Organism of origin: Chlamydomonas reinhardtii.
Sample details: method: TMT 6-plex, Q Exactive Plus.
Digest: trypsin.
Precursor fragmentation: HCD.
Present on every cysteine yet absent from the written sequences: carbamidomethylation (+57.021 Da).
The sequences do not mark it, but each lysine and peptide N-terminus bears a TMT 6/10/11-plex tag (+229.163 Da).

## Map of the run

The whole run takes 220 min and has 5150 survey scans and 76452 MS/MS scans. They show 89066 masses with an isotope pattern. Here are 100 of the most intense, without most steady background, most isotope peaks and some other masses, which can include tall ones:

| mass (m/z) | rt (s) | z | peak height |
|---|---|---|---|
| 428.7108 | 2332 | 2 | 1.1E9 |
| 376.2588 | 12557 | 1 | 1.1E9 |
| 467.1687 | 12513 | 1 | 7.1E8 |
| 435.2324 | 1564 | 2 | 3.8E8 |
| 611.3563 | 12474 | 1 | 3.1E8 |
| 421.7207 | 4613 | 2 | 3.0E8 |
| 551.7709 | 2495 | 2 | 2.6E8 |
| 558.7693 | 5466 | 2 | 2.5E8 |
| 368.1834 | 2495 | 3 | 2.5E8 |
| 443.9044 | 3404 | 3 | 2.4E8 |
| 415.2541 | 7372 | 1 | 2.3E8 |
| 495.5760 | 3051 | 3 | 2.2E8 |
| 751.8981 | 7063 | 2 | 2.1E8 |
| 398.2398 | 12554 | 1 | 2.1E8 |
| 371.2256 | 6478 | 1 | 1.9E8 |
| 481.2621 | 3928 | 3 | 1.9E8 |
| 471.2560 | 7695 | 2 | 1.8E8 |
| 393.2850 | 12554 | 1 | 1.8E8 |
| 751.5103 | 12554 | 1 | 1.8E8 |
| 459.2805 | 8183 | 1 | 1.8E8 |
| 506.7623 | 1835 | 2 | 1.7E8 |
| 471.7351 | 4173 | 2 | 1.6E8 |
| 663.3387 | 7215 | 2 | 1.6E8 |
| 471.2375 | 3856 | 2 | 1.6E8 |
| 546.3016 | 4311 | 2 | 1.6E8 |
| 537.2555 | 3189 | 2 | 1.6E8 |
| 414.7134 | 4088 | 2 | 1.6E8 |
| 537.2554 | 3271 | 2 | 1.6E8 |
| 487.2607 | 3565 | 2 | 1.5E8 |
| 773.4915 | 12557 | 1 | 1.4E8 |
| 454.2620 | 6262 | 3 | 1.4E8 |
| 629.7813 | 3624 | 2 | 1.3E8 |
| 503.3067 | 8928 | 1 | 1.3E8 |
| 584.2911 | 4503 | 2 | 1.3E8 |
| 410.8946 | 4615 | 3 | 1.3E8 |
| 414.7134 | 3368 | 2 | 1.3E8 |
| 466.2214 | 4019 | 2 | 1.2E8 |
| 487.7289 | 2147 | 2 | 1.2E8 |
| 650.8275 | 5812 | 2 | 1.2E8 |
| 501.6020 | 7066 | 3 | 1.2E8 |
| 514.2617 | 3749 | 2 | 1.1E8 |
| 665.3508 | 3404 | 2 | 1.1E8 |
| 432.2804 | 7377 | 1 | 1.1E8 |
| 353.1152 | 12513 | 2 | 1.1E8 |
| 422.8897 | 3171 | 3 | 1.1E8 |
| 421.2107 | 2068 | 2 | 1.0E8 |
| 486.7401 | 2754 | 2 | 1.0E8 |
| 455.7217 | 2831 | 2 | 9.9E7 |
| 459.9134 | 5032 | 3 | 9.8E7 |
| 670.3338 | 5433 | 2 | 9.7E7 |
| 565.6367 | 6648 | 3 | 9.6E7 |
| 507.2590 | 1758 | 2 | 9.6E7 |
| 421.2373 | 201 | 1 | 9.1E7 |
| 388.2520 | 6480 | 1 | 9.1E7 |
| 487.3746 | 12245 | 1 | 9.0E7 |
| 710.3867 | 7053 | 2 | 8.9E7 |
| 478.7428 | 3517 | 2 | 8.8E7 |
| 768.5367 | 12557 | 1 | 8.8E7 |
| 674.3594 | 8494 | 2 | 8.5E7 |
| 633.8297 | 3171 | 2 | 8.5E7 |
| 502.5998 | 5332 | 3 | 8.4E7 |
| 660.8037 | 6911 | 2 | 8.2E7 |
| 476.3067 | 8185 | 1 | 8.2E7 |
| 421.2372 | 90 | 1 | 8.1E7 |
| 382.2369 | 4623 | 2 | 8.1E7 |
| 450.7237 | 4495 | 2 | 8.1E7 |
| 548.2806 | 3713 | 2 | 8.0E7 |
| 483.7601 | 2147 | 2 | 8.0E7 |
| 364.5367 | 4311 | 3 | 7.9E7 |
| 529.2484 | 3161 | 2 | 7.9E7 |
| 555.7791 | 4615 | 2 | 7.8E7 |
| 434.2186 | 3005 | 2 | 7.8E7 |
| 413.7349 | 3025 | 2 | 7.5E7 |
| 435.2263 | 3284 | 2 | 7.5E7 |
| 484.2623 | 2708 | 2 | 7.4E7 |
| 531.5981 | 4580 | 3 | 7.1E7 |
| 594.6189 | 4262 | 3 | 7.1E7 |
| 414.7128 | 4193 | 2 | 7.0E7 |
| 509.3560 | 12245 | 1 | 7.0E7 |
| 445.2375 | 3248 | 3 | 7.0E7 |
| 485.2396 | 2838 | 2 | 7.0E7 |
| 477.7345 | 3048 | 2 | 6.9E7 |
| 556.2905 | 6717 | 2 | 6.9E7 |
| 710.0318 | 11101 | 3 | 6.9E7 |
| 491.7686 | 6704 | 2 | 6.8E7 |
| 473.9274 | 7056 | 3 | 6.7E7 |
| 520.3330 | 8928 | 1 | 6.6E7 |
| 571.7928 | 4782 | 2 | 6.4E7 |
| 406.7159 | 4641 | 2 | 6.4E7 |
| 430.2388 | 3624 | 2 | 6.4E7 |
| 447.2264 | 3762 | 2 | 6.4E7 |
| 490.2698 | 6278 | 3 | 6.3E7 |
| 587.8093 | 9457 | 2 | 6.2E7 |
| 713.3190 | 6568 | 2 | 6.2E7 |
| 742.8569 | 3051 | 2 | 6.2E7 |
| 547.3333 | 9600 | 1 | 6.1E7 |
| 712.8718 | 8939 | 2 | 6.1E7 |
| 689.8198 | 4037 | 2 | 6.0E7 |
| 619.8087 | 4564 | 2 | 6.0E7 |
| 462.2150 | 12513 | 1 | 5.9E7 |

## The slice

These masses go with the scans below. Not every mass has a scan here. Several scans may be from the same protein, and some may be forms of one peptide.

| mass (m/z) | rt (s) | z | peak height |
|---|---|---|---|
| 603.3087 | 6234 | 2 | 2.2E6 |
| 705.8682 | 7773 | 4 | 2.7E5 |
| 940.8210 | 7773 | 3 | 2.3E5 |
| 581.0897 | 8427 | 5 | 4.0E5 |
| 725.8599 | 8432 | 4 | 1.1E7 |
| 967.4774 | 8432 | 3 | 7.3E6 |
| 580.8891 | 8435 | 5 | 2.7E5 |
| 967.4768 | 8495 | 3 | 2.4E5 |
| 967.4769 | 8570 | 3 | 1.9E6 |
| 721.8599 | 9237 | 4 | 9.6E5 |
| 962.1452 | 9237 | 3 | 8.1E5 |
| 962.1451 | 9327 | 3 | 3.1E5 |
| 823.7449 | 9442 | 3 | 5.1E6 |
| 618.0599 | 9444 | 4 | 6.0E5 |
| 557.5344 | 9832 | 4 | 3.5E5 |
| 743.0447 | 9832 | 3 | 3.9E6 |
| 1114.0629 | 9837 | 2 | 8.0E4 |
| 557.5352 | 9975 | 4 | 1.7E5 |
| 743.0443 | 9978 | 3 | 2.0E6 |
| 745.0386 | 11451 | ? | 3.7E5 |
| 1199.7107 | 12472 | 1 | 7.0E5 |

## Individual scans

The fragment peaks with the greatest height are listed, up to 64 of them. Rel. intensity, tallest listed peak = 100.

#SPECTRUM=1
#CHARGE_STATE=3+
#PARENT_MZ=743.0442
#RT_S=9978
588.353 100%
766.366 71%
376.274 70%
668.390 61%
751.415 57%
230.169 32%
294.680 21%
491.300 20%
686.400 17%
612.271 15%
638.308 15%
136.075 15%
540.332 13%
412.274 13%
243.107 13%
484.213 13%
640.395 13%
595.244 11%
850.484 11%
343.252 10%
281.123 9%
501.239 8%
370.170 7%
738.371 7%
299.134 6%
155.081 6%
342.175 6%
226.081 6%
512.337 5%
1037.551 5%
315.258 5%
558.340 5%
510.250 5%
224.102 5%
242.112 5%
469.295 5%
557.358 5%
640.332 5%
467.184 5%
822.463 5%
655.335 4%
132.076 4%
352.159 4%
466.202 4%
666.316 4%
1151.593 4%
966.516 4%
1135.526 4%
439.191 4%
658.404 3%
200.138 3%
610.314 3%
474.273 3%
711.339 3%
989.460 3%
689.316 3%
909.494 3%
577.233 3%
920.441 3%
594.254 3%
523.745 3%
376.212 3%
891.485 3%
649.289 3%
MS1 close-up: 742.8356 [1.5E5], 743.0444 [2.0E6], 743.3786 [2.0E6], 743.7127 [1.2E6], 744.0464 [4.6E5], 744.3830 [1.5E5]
Possible sequences:
* IS(+79.97)GAQPGSGANQVYPDK [99%]
Marked peaks:
Imm-Y 136.075
int. PG 155.081
int. PGS-H2O 224.102
whole tag 230.169
int. PGS 242.112
int. NQ 243.107
y3++ 294.680
int. PGSG 299.134
a1+ 315.258
int. NQV 342.175
b1+ 343.252
int. QPGS 370.170
y4++ 376.212
y1+ 376.274
b2-H3PO4+ 412.274
b3-H3PO4+ 469.295
y2-NH3+ 474.273
int. PGSGAN 484.213
y2+ 491.300
b2+ 510.250
b4-H3PO4+ 540.332
y3+ 588.353
a4+ 610.314
b4+ 638.308
b5-H3PO4+ 668.390
a5+ 738.371
y4+ 751.415
b5+ 766.366
b7-H3PO4+ 822.463
y5+ 850.484
b8-H3PO4+ 909.494
b7+ 920.441
b9-H3PO4+ 966.516
b8-H2O+ 989.460
b10-H3PO4+ 1037.551
b10+ 1135.526
b11-H3PO4+ 1151.593

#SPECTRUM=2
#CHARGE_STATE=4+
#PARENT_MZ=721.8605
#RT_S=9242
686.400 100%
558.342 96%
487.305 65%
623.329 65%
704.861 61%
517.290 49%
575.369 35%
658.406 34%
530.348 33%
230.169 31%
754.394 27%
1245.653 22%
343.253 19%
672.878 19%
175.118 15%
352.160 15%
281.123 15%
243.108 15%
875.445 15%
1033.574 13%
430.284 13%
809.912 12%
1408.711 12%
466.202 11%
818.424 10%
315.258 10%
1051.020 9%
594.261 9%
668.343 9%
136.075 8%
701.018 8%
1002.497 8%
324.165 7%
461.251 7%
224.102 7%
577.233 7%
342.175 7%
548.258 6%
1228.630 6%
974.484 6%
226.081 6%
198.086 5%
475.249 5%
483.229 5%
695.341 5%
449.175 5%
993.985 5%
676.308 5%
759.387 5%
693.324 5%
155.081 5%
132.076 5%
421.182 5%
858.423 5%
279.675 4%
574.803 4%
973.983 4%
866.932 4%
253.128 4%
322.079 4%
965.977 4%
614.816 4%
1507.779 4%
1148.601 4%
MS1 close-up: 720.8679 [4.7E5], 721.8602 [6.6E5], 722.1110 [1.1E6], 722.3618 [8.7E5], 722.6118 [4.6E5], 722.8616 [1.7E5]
Against scan 1, the neutral mass is about 657.30 Da heavier. Shared peaks include that scan's b1+. Shifted by that mass, divided by the ion's charge: scan 1's y1+ to 1033.574 (y6+ here), y2+ to 1148.601 (y7+ here), y3+ to 1245.653 (y8+ here), y3++ to 623.329 (y8++ here), y4+ to 1408.711 (y9+ here).
Possible sequences:
* ISGAQPGS(+79.97)GANQVYPDKQNMQR [99%]
Marked peaks:
Imm-Y 136.075
int. PG 155.081
y1+ 175.118
whole tag 230.169
int. NQ 243.108
a1+ 315.258
int. PGS(+79.97) 322.079
int. NQV 342.175
b1+ 343.253
b2+ 430.284
b3+ 487.305
y6++ 517.290
a4+ 530.348
y4+ 548.258
b4+ 558.342
y7++ 574.803
y8-NH3++ 614.816
y8++ 623.329
a5+ 658.406
b5+ 686.400
y9++ 704.861
y10++ 754.394
y11-NH3++ 809.912
y11++ 818.424
y12-NH3++ 866.932
y12++ 875.445
y15-H3PO4++ 973.983
y15-H3PO4++ 13C 974.484
y16-H3PO4++ 1002.497
y6+ 1033.574
y17-H3PO4++ 1051.020
y7+ 1148.601
y8-NH3+ 1228.630
y8+ 1245.653
y9+ 1408.711
y10+ 1507.779

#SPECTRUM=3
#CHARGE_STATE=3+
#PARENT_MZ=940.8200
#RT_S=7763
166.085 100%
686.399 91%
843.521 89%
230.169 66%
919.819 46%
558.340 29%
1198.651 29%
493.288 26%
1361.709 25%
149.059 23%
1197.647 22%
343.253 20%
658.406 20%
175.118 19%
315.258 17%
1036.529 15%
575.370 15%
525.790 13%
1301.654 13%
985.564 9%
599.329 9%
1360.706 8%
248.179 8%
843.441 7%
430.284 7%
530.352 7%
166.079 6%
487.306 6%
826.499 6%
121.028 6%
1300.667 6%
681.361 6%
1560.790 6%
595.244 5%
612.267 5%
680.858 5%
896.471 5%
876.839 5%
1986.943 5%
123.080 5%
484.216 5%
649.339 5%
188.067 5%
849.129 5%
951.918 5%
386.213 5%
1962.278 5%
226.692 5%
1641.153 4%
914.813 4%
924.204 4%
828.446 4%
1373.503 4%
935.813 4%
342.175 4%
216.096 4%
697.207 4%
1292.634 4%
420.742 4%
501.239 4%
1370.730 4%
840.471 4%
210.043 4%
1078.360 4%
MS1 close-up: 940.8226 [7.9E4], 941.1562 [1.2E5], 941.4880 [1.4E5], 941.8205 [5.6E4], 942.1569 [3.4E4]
Compared with scan 2, this peptide measures about 63.97 Da lighter. The peaks in common include that scan's b1+, b2+, b3+, b4+, b5+ and y1+.
Possible sequences:
* ISGAQPGSGANQVYPDKQNM(+15.99)QR [90%]
Marked peaks:
y1+ 175.118
int. SGA 216.096
whole tag 230.169
a1+ 315.258
int. NQV 342.175
b1+ 343.253
y3-CH4SO+ 386.213
b2+ 430.284
int. PGSGAN 484.216
b3+ 487.306
b4+ 558.340
a5+ 658.406
b5+ 686.399
b7+ 840.471
y6-CH4SO+ 985.564
y8-CH4SO+ 1197.647
y8-CH4SO+ 13C 1198.651
y9-CH4SO+ 1360.706

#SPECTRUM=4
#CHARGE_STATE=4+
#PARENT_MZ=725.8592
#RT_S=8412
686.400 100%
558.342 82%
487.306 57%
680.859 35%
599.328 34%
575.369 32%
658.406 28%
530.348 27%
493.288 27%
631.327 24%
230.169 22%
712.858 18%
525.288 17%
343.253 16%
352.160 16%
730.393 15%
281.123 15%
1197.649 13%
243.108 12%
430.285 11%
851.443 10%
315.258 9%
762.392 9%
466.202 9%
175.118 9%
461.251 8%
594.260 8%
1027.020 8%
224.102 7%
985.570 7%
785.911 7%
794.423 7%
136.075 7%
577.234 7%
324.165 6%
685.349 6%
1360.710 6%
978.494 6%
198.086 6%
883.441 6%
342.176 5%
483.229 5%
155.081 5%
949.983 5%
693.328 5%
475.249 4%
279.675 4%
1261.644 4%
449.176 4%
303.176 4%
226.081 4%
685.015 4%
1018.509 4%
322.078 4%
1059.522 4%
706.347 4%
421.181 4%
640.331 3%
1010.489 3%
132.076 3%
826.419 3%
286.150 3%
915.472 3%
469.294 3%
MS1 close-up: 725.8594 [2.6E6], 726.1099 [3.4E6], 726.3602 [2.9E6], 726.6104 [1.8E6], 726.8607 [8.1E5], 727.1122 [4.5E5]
Relative to scan 2, this peptide measures about 15.99 Da heavier. Shared peaks include that scan's b1+, b2+, b3+, b4+, b5+ and y1+. Moved by the same mass, divided by the ion's charge: scan 2's y6++ to 525.288, y8+ to 1261.644, y8++ to 631.327, y9++ to 712.858, y10++ to 762.392.
Possible sequences:
* ISGAQPGS(+79.97)GANQVYPDKQNM(+15.99)QR [99%]
Marked peaks:
Imm-Y 136.075
int. PG 155.081
y1+ 175.118
whole tag 230.169
int. NQ 243.108
y2-NH3+ 286.150
y2+ 303.176
a1+ 315.258
int. PGS(+79.97) 322.078
int. NQV 342.176
b1+ 343.253
b2+ 430.285
b3-H2O+ 469.294
b3+ 487.306
y6-CH4SO++ 493.288
y6++ 525.288
a4+ 530.348
b4+ 558.342
y8-CH4SO++ 599.328
y8++ 631.327
a5+ 658.406
y9-CH4SO++ 680.859
b5+ 686.400
y9++ 712.858
y10-CH4SO++ 730.393
y10++ 762.392
y11-CH4SO++ 794.423
y11++ 826.419
y12-CH4SO++ 851.443
y12++ 883.441
y6-CH4SO+ 985.570
y16-H3PO4++ 1010.489
y8-CH4SO+ 1197.649
y8+ 1261.644
y9-CH4SO+ 1360.710

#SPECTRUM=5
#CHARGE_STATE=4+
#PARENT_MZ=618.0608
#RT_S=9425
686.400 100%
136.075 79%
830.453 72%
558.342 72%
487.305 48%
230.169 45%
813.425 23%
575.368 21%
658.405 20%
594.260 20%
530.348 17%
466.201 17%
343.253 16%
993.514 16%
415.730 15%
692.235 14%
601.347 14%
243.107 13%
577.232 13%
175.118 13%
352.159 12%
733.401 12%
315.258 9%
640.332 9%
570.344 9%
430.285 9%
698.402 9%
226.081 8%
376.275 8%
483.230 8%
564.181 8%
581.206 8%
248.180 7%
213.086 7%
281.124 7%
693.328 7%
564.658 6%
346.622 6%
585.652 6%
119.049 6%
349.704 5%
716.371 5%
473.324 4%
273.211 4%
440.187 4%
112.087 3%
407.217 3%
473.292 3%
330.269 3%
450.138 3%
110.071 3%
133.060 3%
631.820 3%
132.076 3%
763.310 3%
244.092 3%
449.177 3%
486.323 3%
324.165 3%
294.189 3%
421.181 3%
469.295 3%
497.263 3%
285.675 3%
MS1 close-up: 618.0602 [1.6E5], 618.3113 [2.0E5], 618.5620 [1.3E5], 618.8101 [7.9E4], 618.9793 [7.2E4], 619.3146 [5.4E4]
Against scan 1, this peptide measures about 242.10 Da heavier. Shared peaks include scan 1's b1+. Moved by the same mass, divided by the ion's charge: scan 1's y2+ to 733.401 (y4+ here), y3+ to 830.453 (y5+ here), y3++ to 415.730 (y5++ here), y4+ to 993.514 (y6+ here), y4++ to 497.263 (y6++ here).
Possible sequences:
* ISGAQPGS(+79.97)GANQVYPDKQN [99%]
Marked peaks:
y1+ 133.060
Imm-Y 136.075
int. PD 213.086
whole tag 230.169
y2-H2O+ 243.107
y2-NH3+ 244.092
a1+ 315.258
b1+ 343.253
y5-NH3++ 407.217
y5++ 415.730
b2+ 430.285
int. QPGS(+79.97) 450.138
b3-H2O+ 469.295
int. DK 473.292
int. KQ 486.323
b3+ 487.305
y6++ 497.263
a4+ 530.348
b4+ 558.342
int. PGS(+79.97)GAN 564.181
int. PDK 570.344
y3-NH3+ 601.347
a5+ 658.405
b5+ 686.400
int. PDKQ 698.402
y4-NH3+ 716.371
y4+ 733.401
y5-NH3+ 813.425
y5+ 830.453
y6+ 993.514

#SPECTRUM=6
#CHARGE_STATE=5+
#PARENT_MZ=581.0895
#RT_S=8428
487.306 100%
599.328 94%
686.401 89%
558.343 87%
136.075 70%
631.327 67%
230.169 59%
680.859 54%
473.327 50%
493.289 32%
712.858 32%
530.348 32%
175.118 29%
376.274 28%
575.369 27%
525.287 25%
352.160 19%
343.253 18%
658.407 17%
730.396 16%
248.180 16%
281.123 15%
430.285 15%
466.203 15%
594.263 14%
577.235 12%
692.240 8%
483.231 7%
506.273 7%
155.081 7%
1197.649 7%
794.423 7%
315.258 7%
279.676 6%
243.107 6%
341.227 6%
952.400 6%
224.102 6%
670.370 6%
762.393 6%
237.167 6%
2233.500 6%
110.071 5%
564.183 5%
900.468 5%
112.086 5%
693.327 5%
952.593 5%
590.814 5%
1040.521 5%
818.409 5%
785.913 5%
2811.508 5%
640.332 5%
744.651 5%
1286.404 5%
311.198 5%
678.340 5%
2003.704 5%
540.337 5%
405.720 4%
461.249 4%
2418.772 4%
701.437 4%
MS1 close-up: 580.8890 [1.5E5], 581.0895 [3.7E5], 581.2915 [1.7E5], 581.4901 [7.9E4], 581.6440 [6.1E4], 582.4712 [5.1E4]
Possible sequences:
* ISGAQPGS(+79.97)GANQVYPDKQNM(+15.99)QR via the M+1 peak [90%]
Marked peaks:
Imm-R-NH3 112.086
Imm-Y 136.075
int. PG 155.081
y1+ 175.118
whole tag 230.169
int. NQ 243.107
a1+ 315.258
b1+ 343.253
b2+ 430.285
b3+ 487.306
y6-CH4SO++ 493.289
y6++ 525.287
a4+ 530.348
b4-H2O+ 540.337
b4+ 558.343
int. PGS(+79.97)GAN 564.183
y8-CH4SO++ 599.328
y8++ 631.327
a5+ 658.407
y9-CH4SO++ 680.859
b5+ 686.401
y9++ 712.858
y10-CH4SO++ 730.396
y10++ 762.393
y8-CH4SO+ 1197.649

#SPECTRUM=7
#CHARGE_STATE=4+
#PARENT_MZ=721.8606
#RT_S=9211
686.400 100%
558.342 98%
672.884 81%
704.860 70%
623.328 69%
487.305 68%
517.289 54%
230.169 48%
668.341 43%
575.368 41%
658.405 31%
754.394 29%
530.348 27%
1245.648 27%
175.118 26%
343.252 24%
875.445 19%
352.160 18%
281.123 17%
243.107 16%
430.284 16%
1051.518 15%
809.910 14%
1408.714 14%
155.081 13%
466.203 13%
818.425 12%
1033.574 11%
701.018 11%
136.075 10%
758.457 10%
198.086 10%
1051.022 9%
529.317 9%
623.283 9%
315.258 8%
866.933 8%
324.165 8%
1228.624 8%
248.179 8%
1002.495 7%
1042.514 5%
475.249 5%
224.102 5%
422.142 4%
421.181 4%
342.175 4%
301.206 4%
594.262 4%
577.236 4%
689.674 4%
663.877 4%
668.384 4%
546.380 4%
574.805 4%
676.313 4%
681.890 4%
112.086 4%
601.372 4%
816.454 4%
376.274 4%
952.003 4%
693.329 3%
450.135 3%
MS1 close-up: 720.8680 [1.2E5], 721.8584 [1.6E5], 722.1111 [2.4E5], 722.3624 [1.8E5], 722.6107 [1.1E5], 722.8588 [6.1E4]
The same precursor as scan 2. Recurring here: that scan's y7++, y8+, y8++, y9+, y9++, y10++, y11++ and y12++.
Possible sequences:
* ISGAQPGS(+79.97)GANQVYPDKQNMQR [99%]
Marked peaks:
Imm-R-NH3 112.086
Imm-Y 136.075
int. PG 155.081
y1+ 175.118
whole tag 230.169
int. NQ 243.107
a1+ 315.258
int. NQV 342.175
b1+ 343.252
b2+ 430.284
int. QPGS(+79.97) 450.135
b3+ 487.305
y6++ 517.289
a4+ 530.348
b4+ 558.342
y7++ 574.805
y8++ 623.328
a5+ 658.405
b5-H2O+ 668.384
y5+ 676.313
b5+ 686.400
y9++ 704.860
y10++ 754.394
y11-NH3++ 809.910
y11++ 818.425
y12-NH3++ 866.933
y12++ 875.445
y16-H3PO4++ 1002.495
y6+ 1033.574
y17-H3PO4++ 1051.022
y17-H3PO4++ 13C 1051.518
y8-NH3+ 1228.624
y8+ 1245.648
y9+ 1408.714

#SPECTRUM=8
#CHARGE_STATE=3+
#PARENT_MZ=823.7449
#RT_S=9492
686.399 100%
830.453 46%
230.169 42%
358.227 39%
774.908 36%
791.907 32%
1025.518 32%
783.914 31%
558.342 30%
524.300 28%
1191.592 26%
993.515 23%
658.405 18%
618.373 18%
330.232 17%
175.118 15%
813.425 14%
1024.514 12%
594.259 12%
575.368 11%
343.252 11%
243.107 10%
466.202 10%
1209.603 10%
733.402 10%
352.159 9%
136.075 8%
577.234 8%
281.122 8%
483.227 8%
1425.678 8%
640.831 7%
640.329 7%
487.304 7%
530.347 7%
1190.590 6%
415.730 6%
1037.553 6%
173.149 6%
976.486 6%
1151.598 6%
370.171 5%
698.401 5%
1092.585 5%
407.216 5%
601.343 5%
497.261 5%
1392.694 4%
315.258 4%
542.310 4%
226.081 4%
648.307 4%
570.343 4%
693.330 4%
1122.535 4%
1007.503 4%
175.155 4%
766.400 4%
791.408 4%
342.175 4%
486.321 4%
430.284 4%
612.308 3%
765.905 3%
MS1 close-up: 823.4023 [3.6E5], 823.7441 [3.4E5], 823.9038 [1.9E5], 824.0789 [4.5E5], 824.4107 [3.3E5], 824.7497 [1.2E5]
Same neutral mass as scan 5, at another charge. Recurring here: scan 5's b3+, b4+, b5+, y4+, y5+, y5++, y6+ and y6++.
Possible sequences:
* ISGAQPGS(+79.97)GANQVYPDKQN [99%]
Marked peaks:
Imm-Y 136.075
whole tag 230.169
y2-H2O+ 243.107
a1+ 315.258
int. NQV 342.175
b1+ 343.252
y5-NH3++ 407.216
y5++ 415.730
b2+ 430.284
b3+ 487.304
y6++ 497.261
a4+ 530.347
b4+ 558.342
int. PDK 570.343
y3-NH3+ 601.343
y3+ 618.373
a5+ 658.405
b5+ 686.399
int. PDKQ 698.401
y4+ 733.402
y5-NH3+ 813.425
y5+ 830.453
y6-NH3+ 976.486
y6+ 993.515
b10-H3PO4+ 1037.553
y7+ 1092.585
b11-H3PO4+ 1151.598

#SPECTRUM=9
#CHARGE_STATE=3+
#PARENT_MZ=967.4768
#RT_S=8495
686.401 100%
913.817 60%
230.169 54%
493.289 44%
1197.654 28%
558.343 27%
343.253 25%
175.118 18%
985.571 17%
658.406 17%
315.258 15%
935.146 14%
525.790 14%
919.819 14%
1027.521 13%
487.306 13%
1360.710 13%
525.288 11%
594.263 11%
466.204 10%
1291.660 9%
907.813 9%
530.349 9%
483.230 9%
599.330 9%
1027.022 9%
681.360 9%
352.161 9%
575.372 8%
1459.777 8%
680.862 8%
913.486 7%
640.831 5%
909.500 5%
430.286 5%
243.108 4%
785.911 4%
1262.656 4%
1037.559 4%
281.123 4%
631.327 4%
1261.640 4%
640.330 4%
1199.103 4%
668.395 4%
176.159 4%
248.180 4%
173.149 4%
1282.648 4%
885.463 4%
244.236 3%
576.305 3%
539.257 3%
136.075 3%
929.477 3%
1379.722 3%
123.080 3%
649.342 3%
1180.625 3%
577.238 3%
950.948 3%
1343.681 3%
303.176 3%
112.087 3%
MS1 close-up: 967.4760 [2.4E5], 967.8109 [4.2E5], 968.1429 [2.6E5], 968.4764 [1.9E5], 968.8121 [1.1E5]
The same neutral mass as scan 4, in a different charge state. Shared peaks include that scan's b3+, b4+, b5+, y1+, y2+, y6++, y8+ and y8++.
Possible sequences:
* ISGAQPGS(+79.97)GANQVYPDKQNM(+15.99)QR [98%]
Marked peaks:
Imm-R-NH3 112.087
Imm-Y 136.075
y1+ 175.118
whole tag 230.169
int. GAN 243.108
y2+ 303.176
a1+ 315.258
b1+ 343.253
b2+ 430.286
b3+ 487.306
y6-CH4SO++ 493.289
y6++ 525.288
y6++ 13C 525.790
a4+ 530.349
b4+ 558.343
y8-CH4SO++ 599.330
y8++ 631.327
a5+ 658.406
b5-H2O+ 668.395
b5+ 686.401
b8-H3PO4+ 909.500
y6-CH4SO+ 985.571
b10-H3PO4+ 1037.559
y8-CH4SO+ 1197.654
y8+ 1261.640
y9-CH4SO+ 1360.710
y10-CH4SO+ 1459.777

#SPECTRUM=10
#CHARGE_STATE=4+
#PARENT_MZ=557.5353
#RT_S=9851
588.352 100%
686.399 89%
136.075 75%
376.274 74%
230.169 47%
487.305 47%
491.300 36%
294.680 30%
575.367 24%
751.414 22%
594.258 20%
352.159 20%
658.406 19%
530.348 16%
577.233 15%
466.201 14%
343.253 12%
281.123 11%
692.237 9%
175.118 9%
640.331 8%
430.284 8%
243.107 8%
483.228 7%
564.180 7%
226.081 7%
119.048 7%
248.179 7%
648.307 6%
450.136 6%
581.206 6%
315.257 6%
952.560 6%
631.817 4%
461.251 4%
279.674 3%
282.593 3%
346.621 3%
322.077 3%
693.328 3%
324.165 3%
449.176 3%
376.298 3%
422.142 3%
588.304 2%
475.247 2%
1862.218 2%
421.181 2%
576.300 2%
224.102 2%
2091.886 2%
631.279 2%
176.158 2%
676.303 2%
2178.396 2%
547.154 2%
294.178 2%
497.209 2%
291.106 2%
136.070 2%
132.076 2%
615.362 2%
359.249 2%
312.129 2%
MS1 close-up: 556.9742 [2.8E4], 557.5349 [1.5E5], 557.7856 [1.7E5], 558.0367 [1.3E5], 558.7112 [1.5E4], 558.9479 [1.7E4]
Same neutral mass as scan 1, in a different charge state, but 2 min earlier. A modification may sit on another residue here, which would move the fragments between the two sites. Shared peaks include that scan's b1+, y1+, y2+, y3+, y3++ and y4+.
Possible sequences:
* ISGAQPGS(+79.97)GANQVYPDK [99%]
Marked peaks:
Imm-Y 136.075
whole tag 230.169
int. NQ 243.107
y3++ 294.680
a1+ 315.257
int. PGS(+79.97) 322.077
b1+ 343.253
y1-NH3+ 359.249
y1+ 376.274
b2+ 430.284
int. QPGS(+79.97) 450.136
b3+ 487.305
y2+ 491.300
int. PGS(+79.97)GAN 564.180
y3+ 588.352
a5+ 658.406
b5+ 686.399
y4+ 751.414

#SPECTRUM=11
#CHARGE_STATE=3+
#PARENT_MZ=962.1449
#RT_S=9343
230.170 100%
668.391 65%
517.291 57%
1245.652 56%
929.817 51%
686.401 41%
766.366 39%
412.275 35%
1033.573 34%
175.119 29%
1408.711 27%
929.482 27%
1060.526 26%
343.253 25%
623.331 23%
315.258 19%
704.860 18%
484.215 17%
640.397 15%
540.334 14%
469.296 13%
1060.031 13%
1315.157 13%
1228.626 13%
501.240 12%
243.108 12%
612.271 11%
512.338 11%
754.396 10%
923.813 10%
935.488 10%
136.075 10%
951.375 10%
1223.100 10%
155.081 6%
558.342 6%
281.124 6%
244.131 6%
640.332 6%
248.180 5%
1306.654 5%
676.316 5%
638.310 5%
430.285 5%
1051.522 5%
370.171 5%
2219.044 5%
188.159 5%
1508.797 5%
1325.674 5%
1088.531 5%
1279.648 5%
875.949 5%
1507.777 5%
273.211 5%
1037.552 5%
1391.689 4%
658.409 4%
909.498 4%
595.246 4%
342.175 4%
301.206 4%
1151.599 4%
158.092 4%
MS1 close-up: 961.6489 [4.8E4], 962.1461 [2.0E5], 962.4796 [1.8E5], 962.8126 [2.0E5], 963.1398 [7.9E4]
Same neutral mass as scan 2, at another charge, but 2 min later. A modification may sit on another residue here, which would move the fragments between the two sites. The peaks in common include that scan's y6+, y6++, y8+, y8++, y9+, y9++, y10+ and y10++.
Possible sequences:
* IS(+79.97)GAQPGSGANQVYPDKQNMQR [99%]
Marked peaks:
Imm-Y 136.075
int. PG 155.081
y1-NH3+ 158.092
y1+ 175.119
whole tag 230.170
int. NQ 243.108
a1+ 315.258
int. NQV 342.175
b1+ 343.253
int. QPGS 370.171
b2-H3PO4+ 412.275
b3-H3PO4+ 469.296
int. PGSGAN 484.215
y6++ 517.291
b4-H3PO4+ 540.334
y8++ 623.331
b4+ 638.310
b5-H3PO4+ 668.391
y5+ 676.316
y9++ 704.860
y10++ 754.396
b5+ 766.366
b8-H3PO4+ 909.498
parent-H3PO4+++ 929.482
parent-H3PO4+++ 13C 929.817
y6+ 1033.573
b10-H3PO4+ 1037.552
y17-NH3++ 1051.522
y17++ 1060.031
y17++ 13C 1060.526
b11-H3PO4+ 1151.599
y8-NH3+ 1228.626
y8+ 1245.652
b12-H3PO4+ 1279.648
b21-H3PO4++ 1306.654
y9-NH3+ 1391.689
y9+ 1408.711
y10+ 1507.777

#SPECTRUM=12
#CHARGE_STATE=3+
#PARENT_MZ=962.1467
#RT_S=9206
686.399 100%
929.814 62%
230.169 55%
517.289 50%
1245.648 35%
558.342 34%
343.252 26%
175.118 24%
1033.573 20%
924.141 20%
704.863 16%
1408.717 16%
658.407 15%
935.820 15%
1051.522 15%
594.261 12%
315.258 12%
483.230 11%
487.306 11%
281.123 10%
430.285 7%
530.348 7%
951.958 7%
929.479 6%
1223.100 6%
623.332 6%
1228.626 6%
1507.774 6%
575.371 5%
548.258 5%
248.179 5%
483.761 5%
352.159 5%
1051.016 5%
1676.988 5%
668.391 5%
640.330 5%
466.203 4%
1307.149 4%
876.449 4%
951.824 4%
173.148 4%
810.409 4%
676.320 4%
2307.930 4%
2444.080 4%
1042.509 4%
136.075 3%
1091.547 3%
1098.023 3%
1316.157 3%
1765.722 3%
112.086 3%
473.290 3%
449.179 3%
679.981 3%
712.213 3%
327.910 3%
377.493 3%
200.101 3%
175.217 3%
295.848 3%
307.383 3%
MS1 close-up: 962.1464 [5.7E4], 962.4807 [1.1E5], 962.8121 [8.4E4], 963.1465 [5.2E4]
The same neutral mass as scan 7, at another charge and at about the same time. The peaks in common include scan 7's y1+, y5+, y6+, y6++, y8+, y8++, y9+ and y9++.
Possible sequences:
* ISGAQPGS(+79.97)GANQVYPDKQNMQR [99%]
Marked peaks:
Imm-R-NH3 112.086
Imm-Y 136.075
y1+ 175.118
int. AQ 200.101
whole tag 230.169
a1+ 315.258
b1+ 343.252
b2+ 430.285
int. DK 473.290
b3+ 487.306
y6++ 517.289
a4+ 530.348
y4+ 548.258
b4+ 558.342
y8++ 623.332
a5+ 658.407
b5-H2O+ 668.391
y5+ 676.320
b5+ 686.399
y9++ 704.863
parent-H3PO4+++ 929.479
y6+ 1033.573
y17-H3PO4++ 1051.016
y8-NH3+ 1228.626
y8+ 1245.648
y9+ 1408.717
y10+ 1507.774

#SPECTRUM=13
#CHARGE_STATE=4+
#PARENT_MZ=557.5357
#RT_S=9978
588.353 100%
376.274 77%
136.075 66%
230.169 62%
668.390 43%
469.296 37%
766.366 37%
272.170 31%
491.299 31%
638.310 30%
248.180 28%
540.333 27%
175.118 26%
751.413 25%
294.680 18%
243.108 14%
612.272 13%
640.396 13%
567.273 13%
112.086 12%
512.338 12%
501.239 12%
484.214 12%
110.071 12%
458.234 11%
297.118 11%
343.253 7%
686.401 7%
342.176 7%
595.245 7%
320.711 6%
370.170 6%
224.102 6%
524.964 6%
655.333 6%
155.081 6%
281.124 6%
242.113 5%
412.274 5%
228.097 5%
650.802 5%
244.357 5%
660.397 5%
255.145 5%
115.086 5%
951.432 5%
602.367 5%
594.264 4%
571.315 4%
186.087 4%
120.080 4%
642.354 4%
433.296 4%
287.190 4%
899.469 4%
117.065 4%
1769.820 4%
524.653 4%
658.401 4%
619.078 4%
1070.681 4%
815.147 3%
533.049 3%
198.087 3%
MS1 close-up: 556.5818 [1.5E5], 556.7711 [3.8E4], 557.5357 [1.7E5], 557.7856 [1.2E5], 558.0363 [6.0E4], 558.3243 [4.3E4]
The same precursor as scan 10, but 2 min later. A modification may sit on another residue here, which would move the fragments between the two sites. Shared peaks include scan 10's b1+, y1+, y2+, y3+, y3++ and y4+.
Possible sequences:
* IS(+79.97)GAQPGSGANQVYPDK [99%]
Marked peaks:
Imm-Y 136.075
int. PG 155.081
int. AN 186.087
int. PGS-H2O 224.102
whole tag 230.169
int. PGS 242.113
int. NQ 243.108
y3++ 294.680
int. NQV 342.176
b1+ 343.253
int. QPGS 370.170
y1+ 376.274
b2-H3PO4+ 412.274
b3-H3PO4+ 469.296
int. PGSGAN 484.214
y2+ 491.299
b4-H3PO4+ 540.333
b3+ 567.273
y3+ 588.353
b4+ 638.310
b5-H3PO4+ 668.390
y4+ 751.413
b5+ 766.366

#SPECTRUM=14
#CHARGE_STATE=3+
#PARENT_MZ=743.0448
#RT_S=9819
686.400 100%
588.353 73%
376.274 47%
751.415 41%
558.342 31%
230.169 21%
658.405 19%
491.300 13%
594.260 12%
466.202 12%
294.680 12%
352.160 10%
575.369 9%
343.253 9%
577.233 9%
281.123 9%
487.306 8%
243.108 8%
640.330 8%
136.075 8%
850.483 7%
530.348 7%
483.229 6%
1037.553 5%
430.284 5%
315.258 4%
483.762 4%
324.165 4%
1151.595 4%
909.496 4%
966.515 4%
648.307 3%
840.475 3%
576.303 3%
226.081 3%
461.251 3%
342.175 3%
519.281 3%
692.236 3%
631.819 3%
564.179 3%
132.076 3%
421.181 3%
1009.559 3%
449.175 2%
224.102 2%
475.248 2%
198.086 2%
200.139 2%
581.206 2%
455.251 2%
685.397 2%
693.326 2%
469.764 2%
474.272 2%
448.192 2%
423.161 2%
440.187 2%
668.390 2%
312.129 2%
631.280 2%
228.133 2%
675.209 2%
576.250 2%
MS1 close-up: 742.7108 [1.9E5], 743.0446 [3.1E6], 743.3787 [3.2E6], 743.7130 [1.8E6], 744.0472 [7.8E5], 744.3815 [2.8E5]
The same neutral mass as scan 10, in a different charge state. The peaks in common include scan 10's b2+, b3+, b5+, y1+, y2+, y3+, y3++ and y4+.
Possible sequences:
* ISGAQPGS(+79.97)GANQVYPDK [99%]
Marked peaks:
Imm-Y 136.075
int. QV-CO 200.139
int. QV 228.133
whole tag 230.169
int. NQ 243.108
y3++ 294.680
a1+ 315.258
int. NQV 342.175
b1+ 343.253
y1+ 376.274
b2+ 430.284
y2-NH3+ 474.272
b3+ 487.306
y2+ 491.300
a4+ 530.348
b4+ 558.342
int. PGS(+79.97)GAN 564.179
y3+ 588.353
a5+ 658.405
b5-H2O+ 668.390
b5+ 686.400
y4+ 751.415
b7+ 840.475
y5+ 850.483
b8-H3PO4+ 909.496
b9-H3PO4+ 966.515
b10-H3PO4+ 1037.553
b11-H3PO4+ 1151.595

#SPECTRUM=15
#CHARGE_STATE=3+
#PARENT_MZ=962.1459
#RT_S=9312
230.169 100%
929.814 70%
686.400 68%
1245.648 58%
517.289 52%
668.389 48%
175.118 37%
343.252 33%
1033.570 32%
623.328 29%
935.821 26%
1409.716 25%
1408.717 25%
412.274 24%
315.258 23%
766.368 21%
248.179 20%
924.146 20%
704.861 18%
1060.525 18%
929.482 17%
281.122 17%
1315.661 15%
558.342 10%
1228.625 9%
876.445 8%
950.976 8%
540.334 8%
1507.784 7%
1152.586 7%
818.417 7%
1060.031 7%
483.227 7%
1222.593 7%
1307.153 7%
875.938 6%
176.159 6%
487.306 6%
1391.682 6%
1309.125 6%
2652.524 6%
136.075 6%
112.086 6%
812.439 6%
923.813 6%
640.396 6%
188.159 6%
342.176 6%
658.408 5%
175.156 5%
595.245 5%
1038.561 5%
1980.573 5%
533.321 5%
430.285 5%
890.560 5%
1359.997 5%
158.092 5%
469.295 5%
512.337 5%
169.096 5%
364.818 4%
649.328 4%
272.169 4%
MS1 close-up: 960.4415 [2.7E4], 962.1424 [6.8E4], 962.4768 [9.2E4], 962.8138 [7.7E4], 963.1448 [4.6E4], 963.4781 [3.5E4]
The same precursor as scan 12, but 2 min later. Shared peaks include scan 12's y1+, y6+, y6++, y8+, y8++, y9+, y9++ and y10+.
Possible sequences:
* ISGAQPGS(+79.97)GANQVYPDKQNMQR [80%]
* IS(+79.97)GAQPGSGANQVYPDKQNMQR [15%]
Marked peaks under the best match:
Imm-R-NH3 112.086
Imm-Y 136.075
y1-NH3+ 158.092
y1+ 175.118
whole tag 230.169
a1+ 315.258
int. NQV 342.176
b1+ 343.252
b2-H2O+ 412.274
b2+ 430.285
b3-H2O+ 469.295
b3+ 487.306
y6++ 517.289
b4-H2O+ 540.334
b4+ 558.342
y8++ 623.328
a5+ 658.408
b5-H2O+ 668.389
b5+ 686.400
y9++ 704.861
int. PDKQN 812.439
y11++ 818.417
parent-H3PO4+++ 929.482
y6+ 1033.570
y21-H3PO4++ 1222.593
y8-NH3+ 1228.625
y8+ 1245.648
y9-NH3+ 1391.682
y9+ 1408.717
y9+ 13C 1409.716
y10+ 1507.784

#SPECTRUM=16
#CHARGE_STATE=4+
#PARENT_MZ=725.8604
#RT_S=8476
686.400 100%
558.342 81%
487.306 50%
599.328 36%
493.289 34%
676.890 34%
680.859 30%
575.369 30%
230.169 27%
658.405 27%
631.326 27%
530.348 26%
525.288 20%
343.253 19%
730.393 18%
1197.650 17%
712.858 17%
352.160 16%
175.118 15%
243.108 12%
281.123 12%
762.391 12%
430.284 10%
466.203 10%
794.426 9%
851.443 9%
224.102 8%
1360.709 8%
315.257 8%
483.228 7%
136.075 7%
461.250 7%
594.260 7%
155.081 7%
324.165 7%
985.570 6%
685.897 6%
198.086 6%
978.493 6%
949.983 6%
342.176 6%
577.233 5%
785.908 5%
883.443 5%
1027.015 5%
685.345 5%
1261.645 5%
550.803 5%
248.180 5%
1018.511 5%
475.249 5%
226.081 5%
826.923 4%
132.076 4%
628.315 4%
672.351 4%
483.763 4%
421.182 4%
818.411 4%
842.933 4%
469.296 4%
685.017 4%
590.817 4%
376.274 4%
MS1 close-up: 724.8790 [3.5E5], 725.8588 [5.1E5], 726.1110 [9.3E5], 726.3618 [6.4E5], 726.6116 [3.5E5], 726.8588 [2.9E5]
The same neutral mass as scan 9, at another charge and at about the same time. Shared peaks include that scan's b2+, b3+, b4+, b5+, y1+, y6++, y8+ and y8++.
Possible sequences:
* ISGAQPGS(+79.97)GANQVYPDKQNM(+15.99)QR [99%]
Marked peaks:
Imm-Y 136.075
int. PG 155.081
y1+ 175.118
whole tag 230.169
int. NQ 243.108
a1+ 315.257
int. NQV 342.176
b1+ 343.253
b2+ 430.284
b3-H2O+ 469.296
b3+ 487.306
y6-CH4SO++ 493.289
y6++ 525.288
a4+ 530.348
b4+ 558.342
y8-CH4SO++ 599.328
y5-CH4SO+ 628.315
y8++ 631.326
a5+ 658.405
y9-CH4SO++ 680.859
b5+ 686.400
y9++ 712.858
y10-CH4SO++ 730.393
y10++ 762.391
y12-CH4SO++ 851.443
y12++ 883.443
y6-CH4SO+ 985.570
y8-CH4SO+ 1197.650
y8+ 1261.645
y9-CH4SO+ 1360.709

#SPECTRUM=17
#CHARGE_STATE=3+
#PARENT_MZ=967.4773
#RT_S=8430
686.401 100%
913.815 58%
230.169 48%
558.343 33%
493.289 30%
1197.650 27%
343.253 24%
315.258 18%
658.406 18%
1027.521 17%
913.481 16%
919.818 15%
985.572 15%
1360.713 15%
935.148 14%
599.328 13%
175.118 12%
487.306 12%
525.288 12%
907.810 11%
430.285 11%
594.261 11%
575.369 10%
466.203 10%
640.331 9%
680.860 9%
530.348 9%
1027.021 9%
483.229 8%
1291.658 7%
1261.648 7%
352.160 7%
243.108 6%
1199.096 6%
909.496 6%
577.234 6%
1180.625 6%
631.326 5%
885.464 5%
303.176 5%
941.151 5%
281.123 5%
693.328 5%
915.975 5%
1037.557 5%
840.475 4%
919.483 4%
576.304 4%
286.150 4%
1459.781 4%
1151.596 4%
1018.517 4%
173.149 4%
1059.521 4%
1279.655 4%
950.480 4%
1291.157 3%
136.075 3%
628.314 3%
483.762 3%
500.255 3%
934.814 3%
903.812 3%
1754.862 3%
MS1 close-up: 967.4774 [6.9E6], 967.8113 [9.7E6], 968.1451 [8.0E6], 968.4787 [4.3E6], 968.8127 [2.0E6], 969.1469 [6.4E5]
The same precursor as scan 9. Shared peaks include that scan's b3+, b4+, b5+, y1+, y2+, y6++, y8+ and y8++.
Possible sequences:
* ISGAQPGS(+79.97)GANQVYPDKQNM(+15.99)QR [99%]
Marked peaks:
Imm-Y 136.075
y1+ 175.118
whole tag 230.169
int. GAN 243.108
y2-NH3+ 286.150
y2+ 303.176
a1+ 315.258
b1+ 343.253
b2+ 430.285
b3+ 487.306
y6-CH4SO++ 493.289
y4-CH4SO+ 500.255
y6++ 525.288
a4+ 530.348
b4+ 558.343
y8-CH4SO++ 599.328
y5-CH4SO+ 628.314
y8++ 631.326
a5+ 658.406
b5+ 686.401
b7+ 840.475
b8-H3PO4+ 909.496
parent-H3PO4+++ 934.814
y6-CH4SO+ 985.572
b10-H3PO4+ 1037.557
b11-H3PO4+ 1151.596
y8-CH4SO+ 1197.650
y8+ 1261.648
b12-H3PO4+ 1279.655
y9-CH4SO+ 1360.713
y10-CH4SO+ 1459.781

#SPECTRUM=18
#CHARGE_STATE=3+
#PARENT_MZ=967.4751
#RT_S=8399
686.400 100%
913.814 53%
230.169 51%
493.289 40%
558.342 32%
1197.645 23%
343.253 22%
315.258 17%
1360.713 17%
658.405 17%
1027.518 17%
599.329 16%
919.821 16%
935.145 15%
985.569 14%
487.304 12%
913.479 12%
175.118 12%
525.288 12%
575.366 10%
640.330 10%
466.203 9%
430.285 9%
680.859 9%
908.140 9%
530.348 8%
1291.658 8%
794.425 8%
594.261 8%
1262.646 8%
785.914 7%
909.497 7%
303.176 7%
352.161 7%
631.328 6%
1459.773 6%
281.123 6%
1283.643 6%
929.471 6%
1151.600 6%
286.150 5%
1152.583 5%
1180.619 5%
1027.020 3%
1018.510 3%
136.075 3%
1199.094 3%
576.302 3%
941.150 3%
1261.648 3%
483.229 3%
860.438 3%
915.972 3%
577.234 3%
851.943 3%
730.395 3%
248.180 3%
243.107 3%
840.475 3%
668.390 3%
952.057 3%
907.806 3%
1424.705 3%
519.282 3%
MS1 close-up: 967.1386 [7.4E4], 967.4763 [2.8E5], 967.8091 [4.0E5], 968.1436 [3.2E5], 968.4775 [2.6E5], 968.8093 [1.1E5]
Same neutral mass as scan 4, in a different charge state and at about the same time. Shared peaks include scan 4's b3+, b4+, b5+, y1+, y2+, y6++, y8+ and y8++.
Possible sequences:
* ISGAQPGS(+79.97)GANQVYPDKQNM(+15.99)QR [99%]
Marked peaks:
Imm-Y 136.075
y1+ 175.118
whole tag 230.169
int. GAN 243.107
y2-NH3+ 286.150
y2+ 303.176
a1+ 315.258
b1+ 343.253
b2+ 430.285
b3+ 487.304
y6-CH4SO++ 493.289
y6++ 525.288
a4+ 530.348
b4+ 558.342
y8-CH4SO++ 599.329
y8++ 631.328
a5+ 658.405
b5-H2O+ 668.390
b5+ 686.400
b7+ 840.475
b8-H3PO4+ 909.497
y6-CH4SO+ 985.569
b11-H3PO4+ 1151.600
y8-CH4SO+ 1197.645
y8+ 1261.648
y9-CH4SO+ 1360.713
y9+ 1424.705
y10-CH4SO+ 1459.773

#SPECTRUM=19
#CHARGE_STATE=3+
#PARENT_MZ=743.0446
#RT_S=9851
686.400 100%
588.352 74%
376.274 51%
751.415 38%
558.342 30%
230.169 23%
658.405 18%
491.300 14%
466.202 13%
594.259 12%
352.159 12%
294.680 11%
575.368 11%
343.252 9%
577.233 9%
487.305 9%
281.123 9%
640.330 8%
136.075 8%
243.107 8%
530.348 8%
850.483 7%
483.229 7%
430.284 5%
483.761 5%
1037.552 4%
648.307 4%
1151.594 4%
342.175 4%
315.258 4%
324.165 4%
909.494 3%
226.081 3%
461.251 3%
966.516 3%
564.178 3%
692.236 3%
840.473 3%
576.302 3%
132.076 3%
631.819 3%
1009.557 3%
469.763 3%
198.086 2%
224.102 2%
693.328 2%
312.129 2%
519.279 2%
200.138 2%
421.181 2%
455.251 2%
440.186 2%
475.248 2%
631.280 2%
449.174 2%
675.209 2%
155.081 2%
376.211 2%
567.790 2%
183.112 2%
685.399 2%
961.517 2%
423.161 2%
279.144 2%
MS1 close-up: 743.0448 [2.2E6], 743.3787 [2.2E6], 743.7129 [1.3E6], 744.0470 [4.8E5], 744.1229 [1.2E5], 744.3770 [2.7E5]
Same neutral mass as scan 10, at another charge and at about the same time. Shared peaks include scan 10's b2+, b3+, b5+, y1+, y2+, y3+, y3++ and y4+.
Possible sequences:
* ISGAQPGS(+79.97)GANQVYPDK [99%]
Marked peaks:
Imm-Y 136.075
int. PG 155.081
whole tag 230.169
int. NQ 243.107
y3++ 294.680
a1+ 315.258
int. NQV 342.175
b1+ 343.252
y4++ 376.211
y1+ 376.274
b2+ 430.284
b3+ 487.305
y2+ 491.300
a4+ 530.348
b4+ 558.342
int. PGS(+79.97)GAN 564.178
y3+ 588.352
a5+ 658.405
b5+ 686.400
y4+ 751.415
b7+ 840.473
y5+ 850.483
b8-H3PO4+ 909.494
y6-NH3+ 961.517
b9-H3PO4+ 966.516
b10-H3PO4+ 1037.552
b11-H3PO4+ 1151.594

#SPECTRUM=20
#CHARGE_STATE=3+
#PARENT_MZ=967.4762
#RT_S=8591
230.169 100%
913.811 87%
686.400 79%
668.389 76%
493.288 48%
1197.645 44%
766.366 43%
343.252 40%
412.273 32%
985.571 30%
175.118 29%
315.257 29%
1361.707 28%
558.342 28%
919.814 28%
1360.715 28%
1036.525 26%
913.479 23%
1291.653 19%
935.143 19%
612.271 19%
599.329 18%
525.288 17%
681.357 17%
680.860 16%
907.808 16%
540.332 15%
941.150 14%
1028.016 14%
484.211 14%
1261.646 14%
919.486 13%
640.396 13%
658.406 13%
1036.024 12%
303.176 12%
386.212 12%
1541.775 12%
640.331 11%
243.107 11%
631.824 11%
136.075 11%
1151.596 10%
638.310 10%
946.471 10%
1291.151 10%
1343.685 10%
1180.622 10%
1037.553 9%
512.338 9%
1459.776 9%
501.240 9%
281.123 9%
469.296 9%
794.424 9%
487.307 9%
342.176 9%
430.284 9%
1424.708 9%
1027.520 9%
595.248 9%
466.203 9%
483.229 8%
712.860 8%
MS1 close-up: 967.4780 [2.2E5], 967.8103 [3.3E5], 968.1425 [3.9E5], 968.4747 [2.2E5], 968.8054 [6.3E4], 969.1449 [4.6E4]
The same neutral mass as scan 4, in a different charge state, but 3 min later. A modification may sit on another residue here, which would move the fragments between the two sites. The peaks in common include scan 4's b1+, y1+, y2+, y6++, y8+ and y9++.
Possible sequences:
* IS(+79.97)GAQPGSGANQVYPDKQNM(+15.99)QR [60%]
* ISGAQPGS(+79.97)GANQVYPDKQNM(+15.99)QR [35%]
Marked peaks under the best match:
Imm-Y 136.075
y1+ 175.118
whole tag 230.169
int. GAN 243.107
y2+ 303.176
a1+ 315.257
int. NQV 342.176
b1+ 343.252
y3-CH4SO+ 386.212
b2-H3PO4+ 412.273
b3-H3PO4+ 469.296
int. PGSGAN 484.211
y6-CH4SO++ 493.288
y6++ 525.288
b4-H3PO4+ 540.332
b4+ 638.310
b5-H3PO4+ 668.389
y9-CH4SO++ 680.860
y9-CH4SO++ 13C 681.357
y9++ 712.860
b5+ 766.366
y6-CH4SO+ 985.571
b10-H3PO4+ 1037.553
b11-H3PO4+ 1151.596
y8-CH4SO+ 1197.645
y8+ 1261.646
y9-CH4SO+ 1360.715
y9-CH4SO+ 13C 1361.707
y9+ 1424.708
y10-CH4SO+ 1459.776
b14-H3PO4+ 1541.775

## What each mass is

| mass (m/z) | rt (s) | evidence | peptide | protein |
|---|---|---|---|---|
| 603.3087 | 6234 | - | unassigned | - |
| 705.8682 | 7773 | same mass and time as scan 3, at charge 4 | ISGAQPGSGANQVYPDKQNM(+15.99)QR | Uncharacterized protein (A0A2K3DMU7) |
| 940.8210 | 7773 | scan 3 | ISGAQPGSGANQVYPDKQNM(+15.99)QR | Uncharacterized protein (A0A2K3DMU7) |
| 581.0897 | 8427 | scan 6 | ISGAQPGS(+79.97)GANQVYPDKQNM(+15.99)QR via the M+1 peak | Uncharacterized protein (A0A2K3DMU7) |
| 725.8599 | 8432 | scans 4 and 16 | ISGAQPGS(+79.97)GANQVYPDKQNM(+15.99)QR | Uncharacterized protein (A0A2K3DMU7) |
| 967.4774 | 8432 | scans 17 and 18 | ISGAQPGS(+79.97)GANQVYPDKQNM(+15.99)QR | Uncharacterized protein (A0A2K3DMU7) |
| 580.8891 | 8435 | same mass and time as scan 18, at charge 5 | ISGAQPGS(+79.97)GANQVYPDKQNM(+15.99)QR | Uncharacterized protein (A0A2K3DMU7) |
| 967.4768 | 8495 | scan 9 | ISGAQPGS(+79.97)GANQVYPDKQNM(+15.99)QR | Uncharacterized protein (A0A2K3DMU7) |
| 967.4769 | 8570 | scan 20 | IS(+79.97)GAQPGSGANQVYPDKQNM(+15.99)QR (site uncertain) | Uncharacterized protein (A0A2K3DMU7) |
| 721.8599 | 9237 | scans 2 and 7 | ISGAQPGS(+79.97)GANQVYPDKQNMQR | Uncharacterized protein (A0A2K3DMU7) |
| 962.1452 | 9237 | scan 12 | ISGAQPGS(+79.97)GANQVYPDKQNMQR | Uncharacterized protein (A0A2K3DMU7) |
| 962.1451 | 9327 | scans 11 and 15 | IS(+79.97)GAQPGSGANQVYPDKQNMQR | Uncharacterized protein (A0A2K3DMU7) |
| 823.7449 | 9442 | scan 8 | ISGAQPGS(+79.97)GANQVYPDKQN | Uncharacterized protein (A0A2K3DMU7) |
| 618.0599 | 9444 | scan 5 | ISGAQPGS(+79.97)GANQVYPDKQN | Uncharacterized protein (A0A2K3DMU7) |
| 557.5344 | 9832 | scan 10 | ISGAQPGS(+79.97)GANQVYPDK | Uncharacterized protein (A0A2K3DMU7) |
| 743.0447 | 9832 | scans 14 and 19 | ISGAQPGS(+79.97)GANQVYPDK | Uncharacterized protein (A0A2K3DMU7) |
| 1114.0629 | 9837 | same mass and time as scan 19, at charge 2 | ISGAQPGS(+79.97)GANQVYPDK | Uncharacterized protein (A0A2K3DMU7) |
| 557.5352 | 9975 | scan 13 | IS(+79.97)GAQPGSGANQVYPDK | Uncharacterized protein (A0A2K3DMU7) |
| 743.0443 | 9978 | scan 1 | IS(+79.97)GAQPGSGANQVYPDK | Uncharacterized protein (A0A2K3DMU7) |
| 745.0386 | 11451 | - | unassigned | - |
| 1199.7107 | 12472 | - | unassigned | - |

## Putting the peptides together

- Scans 1, 2, 3, 4, 5, 6, 7, 8, 9, 10, 11, 12, 13, 14, 15, 16, 17, 18, 19 and 20: 3 peptides of Uncharacterized protein (CHLRE_06g263200v5, A0A2K3DMU7). These scans cover residues 172-193 of its 193 residues.